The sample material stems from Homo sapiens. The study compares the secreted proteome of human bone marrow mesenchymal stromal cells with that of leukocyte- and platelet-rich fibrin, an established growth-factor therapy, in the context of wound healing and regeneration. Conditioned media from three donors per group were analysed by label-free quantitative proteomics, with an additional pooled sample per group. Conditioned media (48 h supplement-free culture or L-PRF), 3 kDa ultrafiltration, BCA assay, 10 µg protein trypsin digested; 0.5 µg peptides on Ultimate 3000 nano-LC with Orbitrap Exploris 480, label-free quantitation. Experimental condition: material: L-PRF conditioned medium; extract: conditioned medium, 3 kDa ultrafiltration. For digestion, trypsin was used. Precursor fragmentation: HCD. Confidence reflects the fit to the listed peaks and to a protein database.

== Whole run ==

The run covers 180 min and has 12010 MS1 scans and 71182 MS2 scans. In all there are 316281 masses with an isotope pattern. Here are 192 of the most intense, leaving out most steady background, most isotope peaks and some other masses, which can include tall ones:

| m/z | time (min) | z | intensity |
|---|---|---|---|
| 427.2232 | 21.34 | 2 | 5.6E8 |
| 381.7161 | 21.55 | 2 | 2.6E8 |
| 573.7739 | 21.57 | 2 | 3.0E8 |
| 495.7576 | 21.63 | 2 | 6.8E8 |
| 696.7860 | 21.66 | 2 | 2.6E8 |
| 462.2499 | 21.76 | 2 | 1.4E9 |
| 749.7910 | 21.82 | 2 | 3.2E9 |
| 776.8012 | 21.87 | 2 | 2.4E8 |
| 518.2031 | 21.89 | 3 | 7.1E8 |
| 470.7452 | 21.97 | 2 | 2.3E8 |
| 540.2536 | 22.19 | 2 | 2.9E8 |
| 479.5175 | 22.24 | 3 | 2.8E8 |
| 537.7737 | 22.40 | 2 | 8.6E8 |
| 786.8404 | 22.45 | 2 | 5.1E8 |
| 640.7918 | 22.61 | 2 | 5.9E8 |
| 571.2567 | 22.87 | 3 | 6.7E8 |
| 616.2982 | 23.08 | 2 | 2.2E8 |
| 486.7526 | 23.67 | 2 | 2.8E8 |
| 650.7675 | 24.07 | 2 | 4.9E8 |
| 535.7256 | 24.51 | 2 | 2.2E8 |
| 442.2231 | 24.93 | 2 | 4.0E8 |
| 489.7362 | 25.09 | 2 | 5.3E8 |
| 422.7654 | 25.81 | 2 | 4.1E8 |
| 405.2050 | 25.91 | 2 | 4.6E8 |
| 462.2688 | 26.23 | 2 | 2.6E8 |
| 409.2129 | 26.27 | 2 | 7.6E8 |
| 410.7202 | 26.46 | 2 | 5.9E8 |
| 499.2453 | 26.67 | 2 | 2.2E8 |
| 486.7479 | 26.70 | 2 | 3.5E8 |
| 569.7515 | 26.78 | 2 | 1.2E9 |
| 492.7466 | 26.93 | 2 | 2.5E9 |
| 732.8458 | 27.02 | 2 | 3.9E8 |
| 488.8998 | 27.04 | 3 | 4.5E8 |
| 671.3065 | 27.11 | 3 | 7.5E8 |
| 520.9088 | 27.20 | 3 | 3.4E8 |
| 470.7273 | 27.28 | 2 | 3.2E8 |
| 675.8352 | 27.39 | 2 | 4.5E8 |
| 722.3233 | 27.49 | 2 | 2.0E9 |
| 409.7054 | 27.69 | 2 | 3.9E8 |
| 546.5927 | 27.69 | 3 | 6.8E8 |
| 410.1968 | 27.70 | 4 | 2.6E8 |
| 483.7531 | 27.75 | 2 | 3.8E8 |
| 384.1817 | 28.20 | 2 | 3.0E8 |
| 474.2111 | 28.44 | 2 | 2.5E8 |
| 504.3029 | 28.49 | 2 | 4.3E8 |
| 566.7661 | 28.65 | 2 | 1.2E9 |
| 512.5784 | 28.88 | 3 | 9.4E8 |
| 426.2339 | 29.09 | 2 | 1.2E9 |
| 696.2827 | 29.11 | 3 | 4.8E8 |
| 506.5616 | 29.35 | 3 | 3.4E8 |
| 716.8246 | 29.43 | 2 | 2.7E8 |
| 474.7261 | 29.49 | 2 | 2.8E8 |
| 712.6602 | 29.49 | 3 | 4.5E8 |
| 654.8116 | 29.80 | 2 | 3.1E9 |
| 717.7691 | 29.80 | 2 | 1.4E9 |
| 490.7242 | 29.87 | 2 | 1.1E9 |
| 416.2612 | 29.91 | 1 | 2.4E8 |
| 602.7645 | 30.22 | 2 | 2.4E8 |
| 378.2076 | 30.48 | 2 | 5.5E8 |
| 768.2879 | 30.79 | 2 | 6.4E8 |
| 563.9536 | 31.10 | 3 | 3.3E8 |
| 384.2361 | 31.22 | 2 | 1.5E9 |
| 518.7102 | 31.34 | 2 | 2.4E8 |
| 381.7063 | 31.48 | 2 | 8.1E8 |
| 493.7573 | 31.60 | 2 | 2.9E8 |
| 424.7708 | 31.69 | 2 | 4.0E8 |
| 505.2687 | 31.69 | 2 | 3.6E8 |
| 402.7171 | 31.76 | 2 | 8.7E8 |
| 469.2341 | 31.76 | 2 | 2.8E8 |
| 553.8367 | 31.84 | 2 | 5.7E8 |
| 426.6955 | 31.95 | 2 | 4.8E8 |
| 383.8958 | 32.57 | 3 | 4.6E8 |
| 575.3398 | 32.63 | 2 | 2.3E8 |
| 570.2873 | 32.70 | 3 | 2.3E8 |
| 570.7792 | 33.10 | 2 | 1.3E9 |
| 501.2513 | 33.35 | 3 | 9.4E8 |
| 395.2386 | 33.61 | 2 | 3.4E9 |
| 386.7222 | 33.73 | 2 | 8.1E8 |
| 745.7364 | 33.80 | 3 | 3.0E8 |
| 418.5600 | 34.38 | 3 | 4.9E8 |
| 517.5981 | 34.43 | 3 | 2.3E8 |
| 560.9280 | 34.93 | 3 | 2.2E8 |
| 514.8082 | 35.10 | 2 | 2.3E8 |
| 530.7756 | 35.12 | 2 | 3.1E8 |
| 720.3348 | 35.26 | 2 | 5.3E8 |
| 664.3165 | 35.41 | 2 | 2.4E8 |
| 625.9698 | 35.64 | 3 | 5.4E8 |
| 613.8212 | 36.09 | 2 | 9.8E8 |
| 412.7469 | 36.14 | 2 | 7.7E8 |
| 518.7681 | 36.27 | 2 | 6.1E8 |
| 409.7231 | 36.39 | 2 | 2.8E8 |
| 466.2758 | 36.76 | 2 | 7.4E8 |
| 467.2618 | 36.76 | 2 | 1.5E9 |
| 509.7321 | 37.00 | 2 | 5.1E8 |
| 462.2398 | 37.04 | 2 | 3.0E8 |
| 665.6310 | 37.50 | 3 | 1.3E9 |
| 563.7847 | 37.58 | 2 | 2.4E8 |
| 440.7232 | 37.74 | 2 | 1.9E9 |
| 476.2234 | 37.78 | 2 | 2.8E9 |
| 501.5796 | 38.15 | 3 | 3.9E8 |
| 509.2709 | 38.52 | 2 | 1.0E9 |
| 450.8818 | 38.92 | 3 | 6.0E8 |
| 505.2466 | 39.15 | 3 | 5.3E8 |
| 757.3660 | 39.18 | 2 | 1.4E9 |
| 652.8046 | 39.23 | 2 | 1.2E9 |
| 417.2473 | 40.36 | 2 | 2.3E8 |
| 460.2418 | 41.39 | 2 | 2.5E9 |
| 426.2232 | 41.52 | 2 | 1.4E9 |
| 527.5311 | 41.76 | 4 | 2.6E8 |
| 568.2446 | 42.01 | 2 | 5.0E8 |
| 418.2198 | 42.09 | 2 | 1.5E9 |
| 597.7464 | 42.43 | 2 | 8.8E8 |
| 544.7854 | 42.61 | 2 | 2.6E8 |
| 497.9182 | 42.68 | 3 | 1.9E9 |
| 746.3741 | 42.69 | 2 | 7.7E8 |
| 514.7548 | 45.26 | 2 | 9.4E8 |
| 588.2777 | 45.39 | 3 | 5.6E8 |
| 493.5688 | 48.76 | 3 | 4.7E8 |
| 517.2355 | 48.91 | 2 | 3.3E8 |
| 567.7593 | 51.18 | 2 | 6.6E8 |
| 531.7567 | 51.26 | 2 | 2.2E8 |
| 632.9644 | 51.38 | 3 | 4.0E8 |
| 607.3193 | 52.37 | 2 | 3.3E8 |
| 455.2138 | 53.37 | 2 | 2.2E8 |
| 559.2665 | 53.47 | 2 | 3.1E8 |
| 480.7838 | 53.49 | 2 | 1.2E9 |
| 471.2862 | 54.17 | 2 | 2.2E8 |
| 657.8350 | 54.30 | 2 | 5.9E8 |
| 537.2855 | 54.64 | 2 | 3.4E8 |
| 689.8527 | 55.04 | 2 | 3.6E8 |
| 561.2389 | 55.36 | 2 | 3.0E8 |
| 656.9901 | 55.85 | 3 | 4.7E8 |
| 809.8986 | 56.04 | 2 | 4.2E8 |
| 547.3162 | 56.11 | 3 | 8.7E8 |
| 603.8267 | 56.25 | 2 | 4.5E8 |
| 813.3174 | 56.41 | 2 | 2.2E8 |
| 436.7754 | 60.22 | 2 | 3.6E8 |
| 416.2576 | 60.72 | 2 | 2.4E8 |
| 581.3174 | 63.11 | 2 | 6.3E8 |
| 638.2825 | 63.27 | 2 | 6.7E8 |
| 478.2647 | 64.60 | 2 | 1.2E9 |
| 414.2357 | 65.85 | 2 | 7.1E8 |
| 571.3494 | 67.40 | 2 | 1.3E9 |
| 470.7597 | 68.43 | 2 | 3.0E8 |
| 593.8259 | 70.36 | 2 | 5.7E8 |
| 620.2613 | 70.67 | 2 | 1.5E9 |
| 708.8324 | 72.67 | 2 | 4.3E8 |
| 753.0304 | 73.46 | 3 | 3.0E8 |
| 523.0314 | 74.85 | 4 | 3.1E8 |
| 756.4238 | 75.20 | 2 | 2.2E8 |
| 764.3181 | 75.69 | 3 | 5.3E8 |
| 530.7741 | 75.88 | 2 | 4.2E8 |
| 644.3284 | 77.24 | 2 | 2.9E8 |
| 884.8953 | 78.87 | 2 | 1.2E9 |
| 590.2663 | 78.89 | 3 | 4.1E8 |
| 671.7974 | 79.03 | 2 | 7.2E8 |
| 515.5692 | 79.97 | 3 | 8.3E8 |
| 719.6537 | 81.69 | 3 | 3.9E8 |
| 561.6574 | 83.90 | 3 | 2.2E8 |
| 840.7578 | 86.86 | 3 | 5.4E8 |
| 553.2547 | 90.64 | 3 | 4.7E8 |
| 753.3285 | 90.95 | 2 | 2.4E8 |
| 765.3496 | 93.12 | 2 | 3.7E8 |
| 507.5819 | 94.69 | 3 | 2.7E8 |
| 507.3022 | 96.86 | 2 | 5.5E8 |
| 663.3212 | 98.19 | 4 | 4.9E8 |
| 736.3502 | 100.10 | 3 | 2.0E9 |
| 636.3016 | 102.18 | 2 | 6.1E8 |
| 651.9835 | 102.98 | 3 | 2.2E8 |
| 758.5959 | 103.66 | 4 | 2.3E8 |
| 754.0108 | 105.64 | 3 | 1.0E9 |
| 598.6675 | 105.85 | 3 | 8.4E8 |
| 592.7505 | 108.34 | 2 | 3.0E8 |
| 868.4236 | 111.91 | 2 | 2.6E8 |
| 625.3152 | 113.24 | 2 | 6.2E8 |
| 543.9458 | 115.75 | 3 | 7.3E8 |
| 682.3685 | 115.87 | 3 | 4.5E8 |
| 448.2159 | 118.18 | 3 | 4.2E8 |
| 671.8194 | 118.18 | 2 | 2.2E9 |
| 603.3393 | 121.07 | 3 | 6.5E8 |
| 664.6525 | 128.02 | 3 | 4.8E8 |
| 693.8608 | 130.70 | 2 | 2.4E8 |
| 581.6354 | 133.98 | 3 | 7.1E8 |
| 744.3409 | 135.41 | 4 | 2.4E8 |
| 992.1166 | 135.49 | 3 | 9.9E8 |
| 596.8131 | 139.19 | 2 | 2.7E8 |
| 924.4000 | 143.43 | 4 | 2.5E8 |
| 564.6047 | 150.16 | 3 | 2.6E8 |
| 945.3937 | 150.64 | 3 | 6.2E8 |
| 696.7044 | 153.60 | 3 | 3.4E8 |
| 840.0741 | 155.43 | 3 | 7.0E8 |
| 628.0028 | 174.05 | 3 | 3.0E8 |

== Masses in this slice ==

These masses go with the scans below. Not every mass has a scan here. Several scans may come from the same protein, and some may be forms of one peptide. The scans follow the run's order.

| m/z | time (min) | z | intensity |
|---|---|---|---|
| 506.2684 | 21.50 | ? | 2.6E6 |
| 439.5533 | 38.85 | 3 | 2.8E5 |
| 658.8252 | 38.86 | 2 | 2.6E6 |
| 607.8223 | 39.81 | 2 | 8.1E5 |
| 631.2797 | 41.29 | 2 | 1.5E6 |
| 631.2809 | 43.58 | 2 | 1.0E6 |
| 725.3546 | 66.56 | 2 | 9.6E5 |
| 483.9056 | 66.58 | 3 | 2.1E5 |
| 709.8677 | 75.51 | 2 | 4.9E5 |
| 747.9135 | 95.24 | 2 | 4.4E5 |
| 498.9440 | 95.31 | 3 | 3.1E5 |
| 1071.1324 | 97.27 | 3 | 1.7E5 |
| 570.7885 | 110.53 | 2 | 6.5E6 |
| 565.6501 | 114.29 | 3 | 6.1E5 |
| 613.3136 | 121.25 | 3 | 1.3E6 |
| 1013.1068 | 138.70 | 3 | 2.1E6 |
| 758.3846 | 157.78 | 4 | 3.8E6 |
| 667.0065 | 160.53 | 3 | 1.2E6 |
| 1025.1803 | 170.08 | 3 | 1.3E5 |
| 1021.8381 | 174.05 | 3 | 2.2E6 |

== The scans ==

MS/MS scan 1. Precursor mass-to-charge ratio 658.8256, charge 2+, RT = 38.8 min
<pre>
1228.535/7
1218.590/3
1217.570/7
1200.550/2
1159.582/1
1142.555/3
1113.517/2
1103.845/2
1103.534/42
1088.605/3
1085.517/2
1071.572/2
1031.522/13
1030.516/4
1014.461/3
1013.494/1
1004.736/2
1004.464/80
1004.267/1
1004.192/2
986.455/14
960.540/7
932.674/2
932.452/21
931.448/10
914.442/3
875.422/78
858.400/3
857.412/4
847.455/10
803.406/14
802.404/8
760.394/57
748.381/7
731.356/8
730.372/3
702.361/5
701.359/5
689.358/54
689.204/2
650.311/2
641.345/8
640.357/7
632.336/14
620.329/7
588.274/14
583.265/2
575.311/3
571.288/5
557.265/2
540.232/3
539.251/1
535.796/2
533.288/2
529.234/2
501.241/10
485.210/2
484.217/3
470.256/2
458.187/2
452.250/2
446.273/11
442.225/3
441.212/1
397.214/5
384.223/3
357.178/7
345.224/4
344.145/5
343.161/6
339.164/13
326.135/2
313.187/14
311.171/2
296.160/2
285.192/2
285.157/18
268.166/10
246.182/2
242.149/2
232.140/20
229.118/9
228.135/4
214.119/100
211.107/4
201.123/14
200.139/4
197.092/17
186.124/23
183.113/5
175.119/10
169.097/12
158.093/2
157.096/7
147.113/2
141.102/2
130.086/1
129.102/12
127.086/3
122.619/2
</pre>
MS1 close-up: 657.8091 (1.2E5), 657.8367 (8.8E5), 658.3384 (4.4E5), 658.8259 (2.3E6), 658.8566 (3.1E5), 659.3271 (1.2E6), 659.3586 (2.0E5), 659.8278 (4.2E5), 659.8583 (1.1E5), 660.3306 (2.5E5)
Peak annotations:
y1-NH3 158.093
y1 175.119
a2 186.124
b2-NH3 197.092
internal-VE-CO 201.123
internal-VE-H2O 211.107
b2 214.119
internal-VE 229.118
y2 232.140
a3 285.192
b3-NH3 296.160
b3 313.187
internal-VED-H2O 326.135
internal-NVE 343.161
internal-VED 344.145
y3 345.224
b4 442.225
y4 446.273
internal-NVED 458.187
b5-H2O 539.251
b5-NH3 540.232
y5 575.311
y6 632.336
parent-NH3²⁺ 650.311
y7 689.358
y8 760.394
y9-H2O 857.412
y9-NH3 858.400
y9 875.422
y10-H2O 986.455
y10 1004.464
b11 1085.517
y11 1103.534
y12-NH3 1200.550
y12 1217.570
Best match: VNVEDAGGETLGR (secure)
Likely interfering peptide: GVQVETISPGDGR, 2+, precursor 657.84. Ions: b2 157.096, b3 285.157, b4 384.223, y5 501.241, y6 588.274, y7 701.359, y8 802.404, y9 931.448, y10 1030.516

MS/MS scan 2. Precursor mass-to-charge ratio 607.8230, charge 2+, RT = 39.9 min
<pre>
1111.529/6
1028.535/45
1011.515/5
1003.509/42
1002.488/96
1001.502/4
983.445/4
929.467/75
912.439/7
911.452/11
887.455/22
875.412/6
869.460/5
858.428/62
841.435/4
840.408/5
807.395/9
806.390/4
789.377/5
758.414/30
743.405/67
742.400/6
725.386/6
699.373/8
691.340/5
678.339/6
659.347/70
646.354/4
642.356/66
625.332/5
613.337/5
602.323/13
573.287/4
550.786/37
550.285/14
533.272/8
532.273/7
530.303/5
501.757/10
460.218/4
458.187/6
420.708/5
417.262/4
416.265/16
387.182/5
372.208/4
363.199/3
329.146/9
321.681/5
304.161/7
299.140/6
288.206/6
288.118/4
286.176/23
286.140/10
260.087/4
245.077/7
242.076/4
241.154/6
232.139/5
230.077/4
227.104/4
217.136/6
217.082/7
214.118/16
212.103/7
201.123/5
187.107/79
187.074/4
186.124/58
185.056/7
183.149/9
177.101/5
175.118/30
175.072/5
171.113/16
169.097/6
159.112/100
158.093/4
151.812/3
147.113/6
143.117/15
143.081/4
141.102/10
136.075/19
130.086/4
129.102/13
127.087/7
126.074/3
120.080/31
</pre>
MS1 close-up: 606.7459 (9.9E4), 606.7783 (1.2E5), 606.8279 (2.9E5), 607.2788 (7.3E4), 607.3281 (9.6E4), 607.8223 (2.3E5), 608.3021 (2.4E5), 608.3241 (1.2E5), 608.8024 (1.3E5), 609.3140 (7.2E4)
Peak annotations:
internal-VA-CO 143.117
y1-NH3 158.093
a2 159.112
b2-H2O 169.097
internal-VA 171.113
y1 175.118
b2 187.107
internal-DT 217.082
internal-PE 227.104
internal-VAD 286.140
b3 286.176
internal-ADT 288.118
y5²⁺ 321.681
y6-H2O²⁺ 363.199
y6²⁺ 372.208
y3 416.265
b6 573.287
y5-NH3 625.332
y5 642.356
y6-H2O 725.386
y6 743.405
y7 858.428
y8-H2O 911.452
y8-NH3 912.439
y8 929.467
y9-NH3 1011.515
y9 1028.535
Best match: SVVADTPELQR (secure)

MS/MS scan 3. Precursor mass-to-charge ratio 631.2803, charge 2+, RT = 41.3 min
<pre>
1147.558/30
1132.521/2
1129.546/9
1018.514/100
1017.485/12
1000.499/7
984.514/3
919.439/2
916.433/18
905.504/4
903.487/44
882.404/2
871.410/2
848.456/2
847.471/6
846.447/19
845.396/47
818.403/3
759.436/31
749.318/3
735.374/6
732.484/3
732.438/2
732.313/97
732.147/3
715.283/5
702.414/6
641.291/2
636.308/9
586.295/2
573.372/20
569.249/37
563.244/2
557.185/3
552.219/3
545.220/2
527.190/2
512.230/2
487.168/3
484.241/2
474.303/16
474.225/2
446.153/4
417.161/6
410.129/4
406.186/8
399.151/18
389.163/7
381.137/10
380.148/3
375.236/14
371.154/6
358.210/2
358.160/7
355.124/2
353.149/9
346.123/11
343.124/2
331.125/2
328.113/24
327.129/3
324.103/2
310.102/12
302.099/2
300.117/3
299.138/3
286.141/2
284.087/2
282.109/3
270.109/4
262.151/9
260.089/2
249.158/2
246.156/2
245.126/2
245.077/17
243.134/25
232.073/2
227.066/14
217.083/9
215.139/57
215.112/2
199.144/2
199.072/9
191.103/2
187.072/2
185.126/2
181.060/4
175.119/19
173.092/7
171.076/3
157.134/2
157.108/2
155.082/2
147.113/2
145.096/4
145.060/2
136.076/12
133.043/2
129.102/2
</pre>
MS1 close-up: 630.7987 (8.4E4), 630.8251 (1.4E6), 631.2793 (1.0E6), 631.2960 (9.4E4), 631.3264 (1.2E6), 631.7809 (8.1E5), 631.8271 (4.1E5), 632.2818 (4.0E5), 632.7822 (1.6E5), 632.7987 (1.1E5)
Peak annotations:
immonium C(cam) 133.043
immonium Y 136.076
y1-H2O 157.108
y1 175.119
a2 217.083
b2-H2O 227.066
b2 245.077
y2 246.156
b3-H2O 328.113
b3 346.123
y3-NH3 389.163
b4-H2O 399.151
y3 406.186
b4 417.161
internal-YYC(+57.02) 487.168
b5-H2O 512.230
y4-NH3 552.219
y4 569.249
y5-NH3 715.283
y5 732.313
y6 845.396
y7 916.433
y8 1017.485
Best match: EDTAIYYC(+57.02)AR (uncertain); else EDTALYYC(+57.02)AR (uncertain)
These differ only by I and L, which have the same mass.

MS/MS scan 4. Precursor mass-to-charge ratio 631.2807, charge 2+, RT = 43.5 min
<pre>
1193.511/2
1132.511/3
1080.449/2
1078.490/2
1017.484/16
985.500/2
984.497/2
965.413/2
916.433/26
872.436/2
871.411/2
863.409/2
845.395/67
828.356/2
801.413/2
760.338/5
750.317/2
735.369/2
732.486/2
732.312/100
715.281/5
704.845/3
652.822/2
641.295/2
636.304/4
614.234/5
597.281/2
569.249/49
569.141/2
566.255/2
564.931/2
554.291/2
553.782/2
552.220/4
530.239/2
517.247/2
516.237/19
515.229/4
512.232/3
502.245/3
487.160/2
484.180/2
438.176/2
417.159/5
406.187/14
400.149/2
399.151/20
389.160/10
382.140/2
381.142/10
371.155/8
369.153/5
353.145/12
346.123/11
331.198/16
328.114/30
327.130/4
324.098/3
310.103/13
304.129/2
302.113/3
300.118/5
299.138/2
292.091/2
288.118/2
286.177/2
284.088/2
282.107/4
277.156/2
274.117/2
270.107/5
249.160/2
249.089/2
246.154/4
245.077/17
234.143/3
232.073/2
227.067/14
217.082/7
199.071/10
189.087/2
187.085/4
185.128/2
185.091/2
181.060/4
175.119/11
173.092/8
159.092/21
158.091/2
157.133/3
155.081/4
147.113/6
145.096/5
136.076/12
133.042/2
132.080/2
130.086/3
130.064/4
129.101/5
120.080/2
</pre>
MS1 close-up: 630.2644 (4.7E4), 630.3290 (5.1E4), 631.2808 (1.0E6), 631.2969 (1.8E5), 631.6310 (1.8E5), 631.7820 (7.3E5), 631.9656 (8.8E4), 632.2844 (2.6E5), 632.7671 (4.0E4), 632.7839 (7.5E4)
Peak annotations:
immonium C(cam) 133.042
immonium Y 136.076
internal-TA-CO 145.096
internal-TA-H2O 155.081
internal-AI-CO 157.133
y1-NH3 158.091
internal-TA 173.092
y1 175.119
internal-AI 185.128
a2 217.082
b2-H2O 227.067
internal-C(+57.02)A 232.073
b2 245.077
y2 246.154
internal-IY-CO 249.160
internal-DTA-H2O 270.107
internal-IY 277.156
internal-TAI 286.177
internal-DTA 288.118
b3-H2O 328.114
b3 346.123
y3-NH3 389.160
b4-H2O 399.151
y3 406.187
b4 417.159
internal-YYC(+57.02) 487.160
b5-H2O 512.232
b5 530.239
y4-NH3 552.220
y4 569.249
y5-NH3 715.281
y5 732.312
y6-NH3 828.356
y6 845.395
y7 916.433
y8 1017.484
y9 1132.511
Best match: EDTAIYYC(+57.02)AR (uncertain); else EDTALYYC(+57.02)AR (uncertain)
These differ only by I and L, which have the same mass.

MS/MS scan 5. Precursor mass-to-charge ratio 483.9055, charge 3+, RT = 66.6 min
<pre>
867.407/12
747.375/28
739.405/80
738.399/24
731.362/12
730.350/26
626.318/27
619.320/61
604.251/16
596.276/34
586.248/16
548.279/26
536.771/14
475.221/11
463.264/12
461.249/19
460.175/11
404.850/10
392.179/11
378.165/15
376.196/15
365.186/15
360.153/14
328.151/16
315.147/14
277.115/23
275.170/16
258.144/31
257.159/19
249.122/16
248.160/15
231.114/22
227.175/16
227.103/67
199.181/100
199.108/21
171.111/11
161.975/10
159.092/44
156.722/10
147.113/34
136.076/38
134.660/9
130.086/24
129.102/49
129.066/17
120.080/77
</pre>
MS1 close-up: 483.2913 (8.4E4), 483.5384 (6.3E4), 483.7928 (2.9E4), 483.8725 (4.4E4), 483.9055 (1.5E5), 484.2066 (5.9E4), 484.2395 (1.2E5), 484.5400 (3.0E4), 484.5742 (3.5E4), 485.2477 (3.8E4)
Peak annotations:
immonium F 120.080
y1-H2O 129.102
y1-NH3 130.086
y1 147.113
immonium W 159.092
internal-TP-CO 171.111
internal-TP 199.108
internal-PE 227.103
a2 249.122
y2-H2O 257.159
y2-NH3 258.144
y2 275.170
b2 277.115
internal-TPE 328.151
b3-H2O 360.153
y6-H2O²⁺ 365.186
b3 378.165
y3 461.249
b4 475.221
y9²⁺ 536.771
y4 548.279
b5-H2O 586.248
b5 604.251
y5 619.320
y6-NH3 730.350
y6 747.375
Best match: EFTPEVQASWQK (secure)

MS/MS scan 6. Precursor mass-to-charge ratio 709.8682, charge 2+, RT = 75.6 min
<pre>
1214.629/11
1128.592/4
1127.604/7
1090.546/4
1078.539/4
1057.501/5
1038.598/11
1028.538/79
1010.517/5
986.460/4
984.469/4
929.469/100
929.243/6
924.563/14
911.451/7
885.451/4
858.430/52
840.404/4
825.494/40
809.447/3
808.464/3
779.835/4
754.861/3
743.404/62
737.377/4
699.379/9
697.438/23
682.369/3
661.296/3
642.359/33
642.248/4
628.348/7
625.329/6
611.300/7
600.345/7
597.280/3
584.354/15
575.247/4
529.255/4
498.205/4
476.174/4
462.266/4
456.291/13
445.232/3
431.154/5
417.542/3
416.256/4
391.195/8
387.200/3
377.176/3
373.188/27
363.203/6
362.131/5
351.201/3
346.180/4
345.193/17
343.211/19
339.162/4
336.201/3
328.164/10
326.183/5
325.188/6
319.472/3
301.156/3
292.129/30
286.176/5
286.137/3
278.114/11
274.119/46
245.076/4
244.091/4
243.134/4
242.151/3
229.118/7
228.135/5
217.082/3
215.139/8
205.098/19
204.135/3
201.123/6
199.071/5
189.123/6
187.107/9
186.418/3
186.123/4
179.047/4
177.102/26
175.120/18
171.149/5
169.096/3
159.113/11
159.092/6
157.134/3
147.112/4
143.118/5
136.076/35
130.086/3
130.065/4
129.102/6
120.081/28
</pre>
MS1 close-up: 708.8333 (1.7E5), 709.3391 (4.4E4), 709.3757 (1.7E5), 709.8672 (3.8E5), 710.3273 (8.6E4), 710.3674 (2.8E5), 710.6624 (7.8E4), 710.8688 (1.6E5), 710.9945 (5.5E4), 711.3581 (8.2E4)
Against scan 2, the neutral mass is about 204.09 Da heavier. The peaks in common include scan 2's y1, y3, y5, y6, y7, y8 and y9. Moved by the same mass: scan 2's b2 to 391.195 (b4 here).
Peak annotations:
immonium F 120.081
internal-SV-CO 159.113
internal-SV-H2O 169.096
y1 175.120
a2 177.102
internal-SV 187.107
internal-DT-H2O 199.071
b2 205.098
internal-EL-CO 215.139
internal-DT 217.082
internal-LQ 242.151
internal-EL 243.134
b3-H2O 274.119
internal-VAD 286.137
internal-SVV 286.176
b3 292.129
y6-H2O²⁺ 363.203
b4-H2O 373.188
b4 391.195
y3 416.256
y5-NH3 625.329
y5 642.359
y6 743.404
y7 858.430
y8-H2O 911.451
y8 929.469
y9-H2O 1010.517
y9 1028.538
y10 1127.604
y11 1214.629
Best match: GFSVVADTPELQR (secure)

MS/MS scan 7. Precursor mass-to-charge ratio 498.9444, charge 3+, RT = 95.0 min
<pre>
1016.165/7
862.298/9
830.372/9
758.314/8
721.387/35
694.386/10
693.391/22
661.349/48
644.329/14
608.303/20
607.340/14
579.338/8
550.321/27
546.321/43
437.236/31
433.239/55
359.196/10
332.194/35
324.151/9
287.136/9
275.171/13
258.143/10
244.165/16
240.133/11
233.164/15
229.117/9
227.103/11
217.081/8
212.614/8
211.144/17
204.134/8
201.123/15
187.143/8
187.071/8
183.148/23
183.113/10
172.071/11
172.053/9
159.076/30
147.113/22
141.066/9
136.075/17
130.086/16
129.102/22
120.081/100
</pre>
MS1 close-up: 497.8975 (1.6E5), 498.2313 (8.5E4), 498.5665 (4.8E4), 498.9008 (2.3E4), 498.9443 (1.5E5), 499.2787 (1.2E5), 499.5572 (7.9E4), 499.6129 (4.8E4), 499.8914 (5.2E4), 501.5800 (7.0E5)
Peak annotations:
y1-H2O 129.102
y1-NH3 130.086
internal-TG-H2O 141.066
y1 147.113
internal-TG 159.076
internal-GN 172.071
a2 183.148
internal-LD-CO 201.123
b2 211.144
internal-PE 227.103
internal-LD 229.117
y2-NH3 258.143
y2 275.171
internal-TGQ 287.136
y3 332.194
y4 433.239
b4 437.236
y5 546.321
b5 550.321
b6 607.340
internal-PPELGN 608.303
y6-NH3 644.329
y6 661.349
a7 693.391
b7 721.387
Best match: LPPELGNLDLTGQK (secure)

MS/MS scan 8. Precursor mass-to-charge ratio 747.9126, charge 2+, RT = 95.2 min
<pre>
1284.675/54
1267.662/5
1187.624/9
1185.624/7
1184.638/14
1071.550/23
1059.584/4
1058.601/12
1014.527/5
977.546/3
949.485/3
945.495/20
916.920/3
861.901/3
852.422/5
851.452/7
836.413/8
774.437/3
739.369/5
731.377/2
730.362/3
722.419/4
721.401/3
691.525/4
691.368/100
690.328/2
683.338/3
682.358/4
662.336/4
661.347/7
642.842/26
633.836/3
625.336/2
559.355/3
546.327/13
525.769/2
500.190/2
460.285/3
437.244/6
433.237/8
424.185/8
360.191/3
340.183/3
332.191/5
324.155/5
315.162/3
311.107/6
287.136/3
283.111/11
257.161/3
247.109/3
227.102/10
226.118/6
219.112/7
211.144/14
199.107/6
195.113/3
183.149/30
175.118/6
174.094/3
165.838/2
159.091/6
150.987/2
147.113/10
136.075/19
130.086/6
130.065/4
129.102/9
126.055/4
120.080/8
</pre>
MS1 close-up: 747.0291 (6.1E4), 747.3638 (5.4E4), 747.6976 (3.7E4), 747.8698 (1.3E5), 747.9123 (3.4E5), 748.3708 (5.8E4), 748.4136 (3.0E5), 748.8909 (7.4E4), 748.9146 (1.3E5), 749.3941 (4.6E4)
Same neutral mass as scan 7, in a different charge state and at about the same time. Recurring here: that scan's b2, b4, b7, y1, y3, y4, y5 and y6.
Peak annotations:
y1-H2O 129.102
y1-NH3 130.086
y1 147.113
a2 183.149
internal-PP 195.113
internal-PE-CO 199.107
b2 211.144
internal-PE 227.102
y2-H2O 257.161
internal-TGQ 287.136
y3-NH3 315.162
internal-PPE 324.155
y3 332.191
internal-PEL 340.183
y4 433.237
b4 437.244
y5 546.327
y12-H2O²⁺ 633.836
y12²⁺ 642.842
y6 661.347
y13-H2O²⁺ 682.358
y13²⁺ 691.368
b7 721.401
y7 774.437
y9 945.495
b9 949.485
y10 1058.601
y11 1187.624
y12-NH3 1267.662
y12 1284.675
Best match: LPPELGNLDLTGQK (secure)

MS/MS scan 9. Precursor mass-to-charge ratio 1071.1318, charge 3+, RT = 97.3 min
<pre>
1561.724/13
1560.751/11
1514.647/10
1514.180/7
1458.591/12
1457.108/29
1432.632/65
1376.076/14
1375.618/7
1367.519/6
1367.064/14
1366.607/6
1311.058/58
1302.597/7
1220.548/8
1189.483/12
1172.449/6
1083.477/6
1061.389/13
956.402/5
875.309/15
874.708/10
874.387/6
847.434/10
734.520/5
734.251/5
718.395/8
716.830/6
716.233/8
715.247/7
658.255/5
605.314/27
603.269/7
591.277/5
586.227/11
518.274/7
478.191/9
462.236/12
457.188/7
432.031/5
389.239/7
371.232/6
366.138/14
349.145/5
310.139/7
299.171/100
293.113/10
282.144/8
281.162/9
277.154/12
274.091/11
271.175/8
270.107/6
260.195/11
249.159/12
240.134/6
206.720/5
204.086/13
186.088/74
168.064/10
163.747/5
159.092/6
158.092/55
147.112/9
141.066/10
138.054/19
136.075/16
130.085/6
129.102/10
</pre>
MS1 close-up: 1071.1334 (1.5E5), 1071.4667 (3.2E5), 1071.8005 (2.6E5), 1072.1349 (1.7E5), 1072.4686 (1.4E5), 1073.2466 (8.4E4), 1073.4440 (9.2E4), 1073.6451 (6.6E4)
Peak annotations:
y1-H2O 129.102
y1-NH3 130.085
immonium Y 136.075
y1 147.112
a2 158.092
immonium W 159.092
b2 186.088
internal-IY-CO 249.159
y2 260.195
a3 271.175
internal-IY 277.154
b3-H2O 281.162
b3-NH3 282.144
internal-YE 293.113
b3 299.171
y3-H2O 371.232
y3 389.239
internal-EPTE 457.188
b4 462.236
y4 518.274
b5 591.277
y5 605.314
y6 718.395
y7 847.434
y10 1220.548
y21²⁺ 1311.058
y22-NH3²⁺ 1367.064
y12 1432.632
y23²⁺ 1457.108
Best match: NAIYEPTEEEC(+57.02)EWKPDEEDEISEELK (secure)

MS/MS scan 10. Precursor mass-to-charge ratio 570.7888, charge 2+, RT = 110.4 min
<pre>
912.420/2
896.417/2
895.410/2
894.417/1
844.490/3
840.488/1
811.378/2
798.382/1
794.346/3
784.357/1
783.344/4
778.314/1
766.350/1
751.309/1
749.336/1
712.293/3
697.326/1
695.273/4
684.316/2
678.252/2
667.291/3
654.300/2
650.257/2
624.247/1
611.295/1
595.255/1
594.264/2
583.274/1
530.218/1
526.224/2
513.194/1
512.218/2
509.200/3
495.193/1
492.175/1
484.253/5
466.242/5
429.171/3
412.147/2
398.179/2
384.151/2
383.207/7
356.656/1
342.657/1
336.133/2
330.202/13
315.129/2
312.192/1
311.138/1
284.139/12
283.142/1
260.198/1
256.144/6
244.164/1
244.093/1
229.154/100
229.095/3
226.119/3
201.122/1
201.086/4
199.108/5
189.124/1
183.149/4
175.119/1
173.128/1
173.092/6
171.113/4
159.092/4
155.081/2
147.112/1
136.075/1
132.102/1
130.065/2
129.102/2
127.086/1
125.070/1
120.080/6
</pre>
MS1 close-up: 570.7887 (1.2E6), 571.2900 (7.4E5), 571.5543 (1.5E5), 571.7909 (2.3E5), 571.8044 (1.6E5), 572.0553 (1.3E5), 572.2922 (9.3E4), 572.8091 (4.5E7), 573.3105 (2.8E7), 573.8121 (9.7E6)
Peak annotations:
y1 132.102
immonium W 159.092
internal-TP-CO 171.113
a2 173.092
internal-VT-CO 173.128
internal-TP 199.108
b2 201.086
internal-VT 201.122
y2 229.154
internal-EN 244.093
internal-PW-CO 256.144
internal-PW 284.139
y3-H2O 312.192
b3 315.129
y3 330.202
internal-PWV 383.207
internal-NPW 398.179
b4-NH3 412.147
b4 429.171
internal-PWVT 484.253
b5-NH3 509.200
b5 526.224
b6-NH3 695.273
b7-NH3 794.346
b7 811.378
b8-H2O 894.417
b8 912.420
Best match: AENNPWVTPI (secure)

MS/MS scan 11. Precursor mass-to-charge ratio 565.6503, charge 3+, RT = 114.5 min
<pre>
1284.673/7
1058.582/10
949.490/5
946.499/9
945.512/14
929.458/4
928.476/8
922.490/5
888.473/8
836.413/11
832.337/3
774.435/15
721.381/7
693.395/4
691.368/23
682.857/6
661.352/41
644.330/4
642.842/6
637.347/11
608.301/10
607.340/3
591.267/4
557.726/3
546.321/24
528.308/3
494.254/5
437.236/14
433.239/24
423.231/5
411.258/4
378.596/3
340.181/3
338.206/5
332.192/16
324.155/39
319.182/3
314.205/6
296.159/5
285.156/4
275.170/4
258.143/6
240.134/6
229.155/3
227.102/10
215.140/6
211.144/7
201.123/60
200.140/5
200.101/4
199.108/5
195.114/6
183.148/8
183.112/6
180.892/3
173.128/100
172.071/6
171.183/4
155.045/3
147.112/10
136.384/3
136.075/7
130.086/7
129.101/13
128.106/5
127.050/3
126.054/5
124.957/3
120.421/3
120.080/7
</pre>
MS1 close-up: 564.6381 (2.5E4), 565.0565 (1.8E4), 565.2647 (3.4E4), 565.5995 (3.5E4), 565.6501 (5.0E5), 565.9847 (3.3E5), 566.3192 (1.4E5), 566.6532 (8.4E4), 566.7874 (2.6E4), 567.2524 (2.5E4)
Against scan 7, this peptide measures about 200.12 Da heavier. The peaks in common include scan 7's y1, y2, y3, y4, y5 and y6. Shifted by that mass: that scan's b2 to 411.258 (b4 here), b4 to 637.347 (b6 here).
Peak annotations:
y1-H2O 129.101
y1-NH3 130.086
y1 147.112
internal-GN 172.071
a2 173.128
b2-H2O 183.112
internal-LP-CO 183.148
internal-PP 195.114
internal-PE-CO 199.108
b2 201.123
internal-LP 211.144
internal-LT 215.140
internal-PE 227.102
y2-NH3 258.143
y2 275.170
internal-LGN 285.156
b3 314.205
internal-PPE 324.155
y3 332.192
b4 411.258
y4 433.239
internal-LPPE 437.236
y5-H2O 528.308
y5 546.321
internal-PPELGN 608.301
b6 637.347
y12²⁺ 642.842
y6-NH3 644.330
y6 661.352
y13-NH3²⁺ 682.857
y13²⁺ 691.368
y7 774.435
y8 888.473
y9-NH3 928.476
y10 1058.582
y12 1284.673
Best match: TVLPPELGNLDLTGQK (secure)

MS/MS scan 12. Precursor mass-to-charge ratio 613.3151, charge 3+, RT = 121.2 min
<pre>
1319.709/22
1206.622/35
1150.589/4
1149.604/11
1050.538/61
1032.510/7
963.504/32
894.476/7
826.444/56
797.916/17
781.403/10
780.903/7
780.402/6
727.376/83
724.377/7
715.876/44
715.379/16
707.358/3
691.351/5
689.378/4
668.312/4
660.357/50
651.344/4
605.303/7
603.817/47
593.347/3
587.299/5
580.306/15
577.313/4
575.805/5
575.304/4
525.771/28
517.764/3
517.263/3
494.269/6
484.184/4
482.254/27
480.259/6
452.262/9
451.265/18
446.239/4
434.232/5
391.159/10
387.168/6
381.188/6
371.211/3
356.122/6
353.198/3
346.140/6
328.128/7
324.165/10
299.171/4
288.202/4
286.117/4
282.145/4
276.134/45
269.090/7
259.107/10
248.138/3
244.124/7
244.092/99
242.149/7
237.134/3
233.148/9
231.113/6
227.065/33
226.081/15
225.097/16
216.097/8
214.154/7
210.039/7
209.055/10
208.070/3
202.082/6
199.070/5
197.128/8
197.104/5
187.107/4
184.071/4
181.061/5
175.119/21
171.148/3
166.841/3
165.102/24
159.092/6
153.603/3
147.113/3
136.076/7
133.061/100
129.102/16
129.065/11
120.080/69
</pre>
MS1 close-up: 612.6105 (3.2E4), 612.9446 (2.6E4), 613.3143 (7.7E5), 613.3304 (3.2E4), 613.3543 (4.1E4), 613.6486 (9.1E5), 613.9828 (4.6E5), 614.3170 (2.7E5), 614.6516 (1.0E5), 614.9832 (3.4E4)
Peak annotations:
immonium F 120.080
immonium Y 136.076
y1 175.119
internal-VS 187.107
internal-SH-CO 197.104
internal-QL-CO 214.154
a2 216.097
internal-SH 225.097
b2-H2O 226.081
b2-NH3 227.065
internal-HV 237.134
internal-QL 242.149
b2 244.092
internal-QF-CO 248.138
internal-QF 276.134
y4-NH3²⁺ 282.145
y2 288.202
internal-QLG 299.171
internal-VSH 324.165
internal-GVSH 381.188
b3 391.159
internal-FQLG 446.239
y3 451.265
y7²⁺ 482.254
y8-NH3²⁺ 517.263
y8-NH3²⁺ 13C 517.764
y8²⁺ 525.771
y9²⁺ 575.304
y9²⁺ 13C 575.805
y4 580.306
y10²⁺ 603.817
y11²⁺ 660.357
y12-H2O²⁺ 715.379
y12-NH3²⁺ 715.876
y5 727.376
y13²⁺ 797.916
y6 826.444
y7 963.504
y8 1050.538
y9 1149.604
y10 1206.622
y11 1319.709
Best match: DQFQLGVSHVFEYIR (secure)

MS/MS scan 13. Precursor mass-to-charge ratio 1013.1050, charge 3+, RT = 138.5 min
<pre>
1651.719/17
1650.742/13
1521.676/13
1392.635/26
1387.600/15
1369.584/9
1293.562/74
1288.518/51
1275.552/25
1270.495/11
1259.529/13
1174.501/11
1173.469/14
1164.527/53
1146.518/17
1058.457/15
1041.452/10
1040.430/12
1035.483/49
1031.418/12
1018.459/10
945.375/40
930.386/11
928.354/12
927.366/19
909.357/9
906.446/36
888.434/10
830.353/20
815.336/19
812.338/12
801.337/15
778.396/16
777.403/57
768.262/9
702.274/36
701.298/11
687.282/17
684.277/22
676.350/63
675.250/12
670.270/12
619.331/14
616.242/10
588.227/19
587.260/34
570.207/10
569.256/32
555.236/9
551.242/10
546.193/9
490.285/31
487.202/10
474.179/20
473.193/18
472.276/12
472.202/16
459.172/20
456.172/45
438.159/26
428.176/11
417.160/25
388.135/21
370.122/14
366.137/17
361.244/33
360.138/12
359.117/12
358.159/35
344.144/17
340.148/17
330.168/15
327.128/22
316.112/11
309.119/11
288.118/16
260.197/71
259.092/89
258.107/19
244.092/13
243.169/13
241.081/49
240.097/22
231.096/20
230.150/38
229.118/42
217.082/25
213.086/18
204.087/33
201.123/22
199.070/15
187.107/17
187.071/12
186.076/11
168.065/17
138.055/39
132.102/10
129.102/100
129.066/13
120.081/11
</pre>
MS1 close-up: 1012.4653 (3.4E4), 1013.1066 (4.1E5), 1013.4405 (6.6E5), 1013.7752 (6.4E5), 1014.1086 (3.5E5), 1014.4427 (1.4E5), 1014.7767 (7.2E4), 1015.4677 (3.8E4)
Peak annotations:
y1 132.102
internal-GE 187.071
internal-SE-H2O 199.070
internal-LD-CO 201.123
internal-ET-H2O 213.086
internal-SE 217.082
internal-LD 229.118
internal-TK 230.150
internal-ET 231.096
b2-H2O 240.097
b2-NH3 241.081
y2-NH3 243.169
internal-DQ 244.092
b2 258.107
internal-EE 259.092
y2 260.197
internal-ETG 288.118
internal-GEE 316.112
b3-H2O 327.128
y6-NH3²⁺ 330.168
internal-ELD-H2O 340.148
internal-DLD 344.144
internal-ELD 358.159
internal-DQD 359.117
internal-EET 360.138
y3 361.244
internal-EEE-H2O 370.122
internal-EEE 388.135
internal-EETG 417.160
b4-H2O 456.172
internal-DLDD 459.172
internal-LDQD 472.202
y4-H2O 472.276
b4 474.179
internal-EEVE 487.202
y4 490.285
b5-H2O 569.256
b5 587.260
y5 619.331
y6 676.350
b6-H2O 684.277
y7 777.403
b7-H2O 812.338
b7 830.353
y8-H2O 888.434
y8 906.446
b8-H2O 927.366
b8-NH3 928.354
b8 945.375
y9-NH3 1018.459
y9 1035.483
b9-NH3 1041.452
b9 1058.457
y10-H2O 1146.518
y10 1164.527
b10 1173.469
b11-H2O 1270.495
y11-H2O 1275.552
b11 1288.518
y11 1293.562
b12-H2O 1369.584
b12 1387.600
y12 1392.635
y13 1521.676
y14 1650.742
Best match: EQSELDQDLDDVEEVEEEETGEETKL (secure)

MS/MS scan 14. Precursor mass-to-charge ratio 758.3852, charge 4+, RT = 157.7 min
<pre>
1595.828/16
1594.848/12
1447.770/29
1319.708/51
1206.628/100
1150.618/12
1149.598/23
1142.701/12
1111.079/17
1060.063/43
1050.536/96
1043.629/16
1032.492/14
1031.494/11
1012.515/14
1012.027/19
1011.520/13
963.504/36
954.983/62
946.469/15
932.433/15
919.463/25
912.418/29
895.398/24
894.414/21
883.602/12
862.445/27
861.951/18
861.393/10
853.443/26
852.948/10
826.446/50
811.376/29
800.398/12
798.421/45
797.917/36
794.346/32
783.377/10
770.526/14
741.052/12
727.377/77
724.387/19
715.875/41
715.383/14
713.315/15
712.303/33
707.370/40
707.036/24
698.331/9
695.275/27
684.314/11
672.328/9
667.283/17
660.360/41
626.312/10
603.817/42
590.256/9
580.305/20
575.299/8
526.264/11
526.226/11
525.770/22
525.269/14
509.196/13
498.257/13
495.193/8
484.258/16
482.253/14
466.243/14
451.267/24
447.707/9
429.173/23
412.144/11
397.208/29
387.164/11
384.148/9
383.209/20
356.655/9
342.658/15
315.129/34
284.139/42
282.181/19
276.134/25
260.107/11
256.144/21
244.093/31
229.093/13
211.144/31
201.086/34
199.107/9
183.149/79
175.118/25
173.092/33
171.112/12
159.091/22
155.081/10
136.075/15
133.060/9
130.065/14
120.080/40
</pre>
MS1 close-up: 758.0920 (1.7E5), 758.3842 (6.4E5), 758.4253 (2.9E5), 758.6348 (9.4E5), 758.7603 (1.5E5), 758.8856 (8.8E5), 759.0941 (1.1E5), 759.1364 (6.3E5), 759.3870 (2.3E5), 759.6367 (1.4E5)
Against scan 12, this peptide measures about 1192.59 Da heavier. Recurring here: that scan's y8²⁺, y9, y9²⁺, y10, y10²⁺, y11, y11²⁺ and y13²⁺.
Peak annotations:
immonium F 120.080
immonium Y 136.075
immonium W 159.091
internal-LG 171.112
a2 173.092
y1 175.118
internal-PI-CO 183.149
internal-TP 199.107
b2 201.086
internal-PI 211.144
internal-NN 229.093
internal-EN 244.093
internal-PW-CO 256.144
internal-QF 276.134
internal-PIA 282.181
internal-PW 284.139
b3 315.129
internal-PWV 383.209
internal-PIAD 397.208
b4-NH3 412.144
b4 429.173
y3 451.267
y7²⁺ 482.253
internal-PWVT 484.258
b5-NH3 509.196
internal-PIADQ 525.269
y8²⁺ 525.770
b5 526.226
y9²⁺ 575.299
y4 580.305
y10²⁺ 603.817
y11²⁺ 660.360
a6 684.314
b6-NH3 695.275
y18³⁺ 707.036
y18³⁺ 13C 707.370
b6 712.303
y12-H2O²⁺ 715.383
y12-NH3²⁺ 715.875
y12²⁺ 724.387
y5 727.377
a7 783.377
b7-NH3 794.346
y13²⁺ 797.917
y13²⁺ 13C 798.421
b7 811.376
y6 826.446
y14-H2O²⁺ 852.948
y14-NH3²⁺ 853.443
y14²⁺ 861.951
y14²⁺ 13C 862.445
b8-H2O 894.414
b8-NH3 895.398
b8 912.418
y15²⁺ 919.463
y7-NH3 946.469
y16²⁺ 954.983
y7 963.504
y17²⁺ 1011.520
y17²⁺ 13C 1012.027
y8 1050.536
y18²⁺ 1060.063
y9 1149.598
y10 1206.628
y11 1319.708
y12 1447.770
y13 1594.848
Best match: AENNPWVTPIADQFQLGVSHVFEYIR (secure)

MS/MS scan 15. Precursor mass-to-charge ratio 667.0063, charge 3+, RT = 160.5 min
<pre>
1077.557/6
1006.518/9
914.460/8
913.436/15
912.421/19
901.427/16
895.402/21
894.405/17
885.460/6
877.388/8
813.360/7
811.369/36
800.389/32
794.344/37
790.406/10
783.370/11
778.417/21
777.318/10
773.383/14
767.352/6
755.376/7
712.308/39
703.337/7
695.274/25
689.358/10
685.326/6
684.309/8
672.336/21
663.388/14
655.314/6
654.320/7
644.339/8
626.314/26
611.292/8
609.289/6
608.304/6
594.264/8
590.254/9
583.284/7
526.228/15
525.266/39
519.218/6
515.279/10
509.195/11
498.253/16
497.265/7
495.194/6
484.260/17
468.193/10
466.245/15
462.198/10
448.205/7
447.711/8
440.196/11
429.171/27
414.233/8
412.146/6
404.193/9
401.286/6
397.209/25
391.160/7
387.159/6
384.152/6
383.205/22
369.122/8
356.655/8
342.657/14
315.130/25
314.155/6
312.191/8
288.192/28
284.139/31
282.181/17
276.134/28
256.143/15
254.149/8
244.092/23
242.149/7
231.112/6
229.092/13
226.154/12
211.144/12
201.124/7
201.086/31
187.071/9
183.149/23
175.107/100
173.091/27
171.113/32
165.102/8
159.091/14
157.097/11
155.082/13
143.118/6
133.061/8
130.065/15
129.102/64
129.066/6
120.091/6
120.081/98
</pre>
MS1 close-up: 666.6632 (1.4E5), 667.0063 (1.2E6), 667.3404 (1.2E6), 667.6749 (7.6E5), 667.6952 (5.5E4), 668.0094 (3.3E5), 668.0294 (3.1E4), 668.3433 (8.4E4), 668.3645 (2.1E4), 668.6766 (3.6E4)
Compared with scan 10, this peptide measures about 858.43 Da heavier. The peaks in common include that scan's b2, b3, b4, b5, b7 and b8.
Peak annotations:
immonium F 120.081
y2-H2O 157.097
immonium W 159.091
a2 173.091
y2 175.107
b2 201.086
internal-PIA 282.181
y3 288.192
internal-TPI 312.191
b3 315.130
internal-PWV 383.205
internal-DQF 391.160
internal-PIAD 397.209
internal-QFQ 404.193
b4-NH3 412.146
b4 429.171
internal-ADQF 462.198
b5-NH3 509.195
internal-DQFQ 519.218
internal-PIADQ 525.266
b5 526.228
internal-PIADQF 672.336
a6 684.309
b6-NH3 695.274
b6 712.308
b7-NH3 794.344
b7 811.369
b8-H2O 894.405
b8-NH3 895.402
b8 912.421
Best match: AENNPWVTPIADQFQLGV (probable)

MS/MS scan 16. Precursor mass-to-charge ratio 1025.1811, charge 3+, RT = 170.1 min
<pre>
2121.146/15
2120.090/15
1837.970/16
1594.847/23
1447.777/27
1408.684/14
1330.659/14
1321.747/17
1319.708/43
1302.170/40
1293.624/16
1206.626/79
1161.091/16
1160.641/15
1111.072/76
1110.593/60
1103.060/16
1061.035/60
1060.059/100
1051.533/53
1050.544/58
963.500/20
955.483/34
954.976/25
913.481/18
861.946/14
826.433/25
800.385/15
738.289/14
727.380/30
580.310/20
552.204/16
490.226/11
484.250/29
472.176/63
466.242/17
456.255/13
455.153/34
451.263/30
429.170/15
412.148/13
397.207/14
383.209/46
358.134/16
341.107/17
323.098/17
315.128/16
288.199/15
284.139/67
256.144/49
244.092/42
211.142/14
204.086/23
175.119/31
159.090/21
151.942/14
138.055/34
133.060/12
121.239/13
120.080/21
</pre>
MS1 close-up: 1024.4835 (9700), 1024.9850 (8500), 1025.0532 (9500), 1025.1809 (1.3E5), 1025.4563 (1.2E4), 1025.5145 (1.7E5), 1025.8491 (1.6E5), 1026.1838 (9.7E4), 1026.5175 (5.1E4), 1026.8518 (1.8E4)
Relative to scan 14, this peptide measures about 43.01 Da heavier. The peaks in common include that scan's y8, y10, y11, y12, y13, y14²⁺, y16²⁺ and y18²⁺. Shifted by that mass: scan 14's b2 to 244.092, b3 to 358.134, b4 to 472.176.
Peak annotations:
immonium F 120.080
immonium W 159.090
y1 175.119
internal-PI 211.142
b2 244.092
internal-PW-CO 256.144
internal-PW 284.139
y2 288.199
internal-ADQ 315.128
b3-NH3 341.107
b3 358.134
internal-PWV 383.209
internal-PIAD 397.207
y3 451.263
b4-NH3 455.153
b4 472.176
b5-NH3 552.204
y4 580.310
y5 727.380
b6-NH3 738.289
y6 826.433
y14²⁺ 861.946
y16²⁺ 954.976
y16²⁺ 13C 955.483
y7 963.500
y8 1050.544
y18-NH3²⁺ 1051.533
y18²⁺ 1060.059
y19²⁺ 1110.593
y10 1206.626
y11 1319.708
y12 1447.777
y13 1594.847
Best match: (+43.01)-AENNPWVTPIADQFQLGVSHVFEYIR (favoured)

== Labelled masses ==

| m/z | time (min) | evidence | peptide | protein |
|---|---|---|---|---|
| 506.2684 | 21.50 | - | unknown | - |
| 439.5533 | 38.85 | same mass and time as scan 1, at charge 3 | VNVEDAGGETLGR | HBG2 (or a close relative) |
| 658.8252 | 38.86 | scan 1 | VNVEDAGGETLGR | HBG2 (or a close relative) |
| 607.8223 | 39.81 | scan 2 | SVVADTPELQR | LASP1 |
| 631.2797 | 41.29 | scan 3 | EDTAIYYC(+57.02)AR (I or L uncertain) | - |
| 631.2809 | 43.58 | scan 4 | EDTAIYYC(+57.02)AR (I or L uncertain) | - |
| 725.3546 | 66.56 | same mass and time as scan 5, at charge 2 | EFTPEVQASWQK | HBG2 (or a close relative) |
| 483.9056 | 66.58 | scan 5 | EFTPEVQASWQK | HBG2 (or a close relative) |
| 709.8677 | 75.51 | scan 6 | GFSVVADTPELQR | LASP1 |
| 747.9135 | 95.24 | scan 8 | LPPELGNLDLTGQK | RSU1 |
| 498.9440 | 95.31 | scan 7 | LPPELGNLDLTGQK | RSU1 |
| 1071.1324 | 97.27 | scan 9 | NAIYEPTEEEC(+57.02)EWKPDEEDEISEELK | NAP1L1 |
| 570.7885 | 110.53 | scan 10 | AENNPWVTPI | RSU1 |
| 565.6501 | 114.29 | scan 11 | TVLPPELGNLDLTGQK | RSU1 |
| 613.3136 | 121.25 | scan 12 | DQFQLGVSHVFEYIR | RSU1 |
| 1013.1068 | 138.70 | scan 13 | EQSELDQDLDDVEEVEEEETGEETKL | NAP1L1 |
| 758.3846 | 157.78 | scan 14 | AENNPWVTPIADQFQLGVSHVFEYIR | RSU1 |
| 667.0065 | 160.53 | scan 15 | AENNPWVTPIADQFQLGV | RSU1 |
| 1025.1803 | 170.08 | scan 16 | (+43.01)-AENNPWVTPIADQFQLGVSHVFEYIR (uncertain) | RSU1, if the peptide is right |
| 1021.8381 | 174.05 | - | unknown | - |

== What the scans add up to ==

- Scans 1 and 5: 2 peptides of Hemoglobin subunit gamma-2 (HBG2, P69892). These scans cover residues 19-31 and 122-133 of its 147 residues. Each could also come from a close relative.
- Scans 2 and 6: 2 peptides of LIM and SH3 domain protein 1 (LASP1, Q14847). These scans cover residues 97-109 of its 261 residues.
- Scans 7, 8, 10, 11, 12, 14 and 15: 6 peptides of Ras suppressor protein 1 (RSU1, Q15404). These scans cover residues 193-208 and 213-238 of its 277 residues. Scan 16 may belong here too.
- Scans 9 and 13: 2 peptides of Nucleosome assembly protein 1-like 1 (NAP1L1, P55209). These scans cover residues 8-33 and 122-147 of its 391 residues.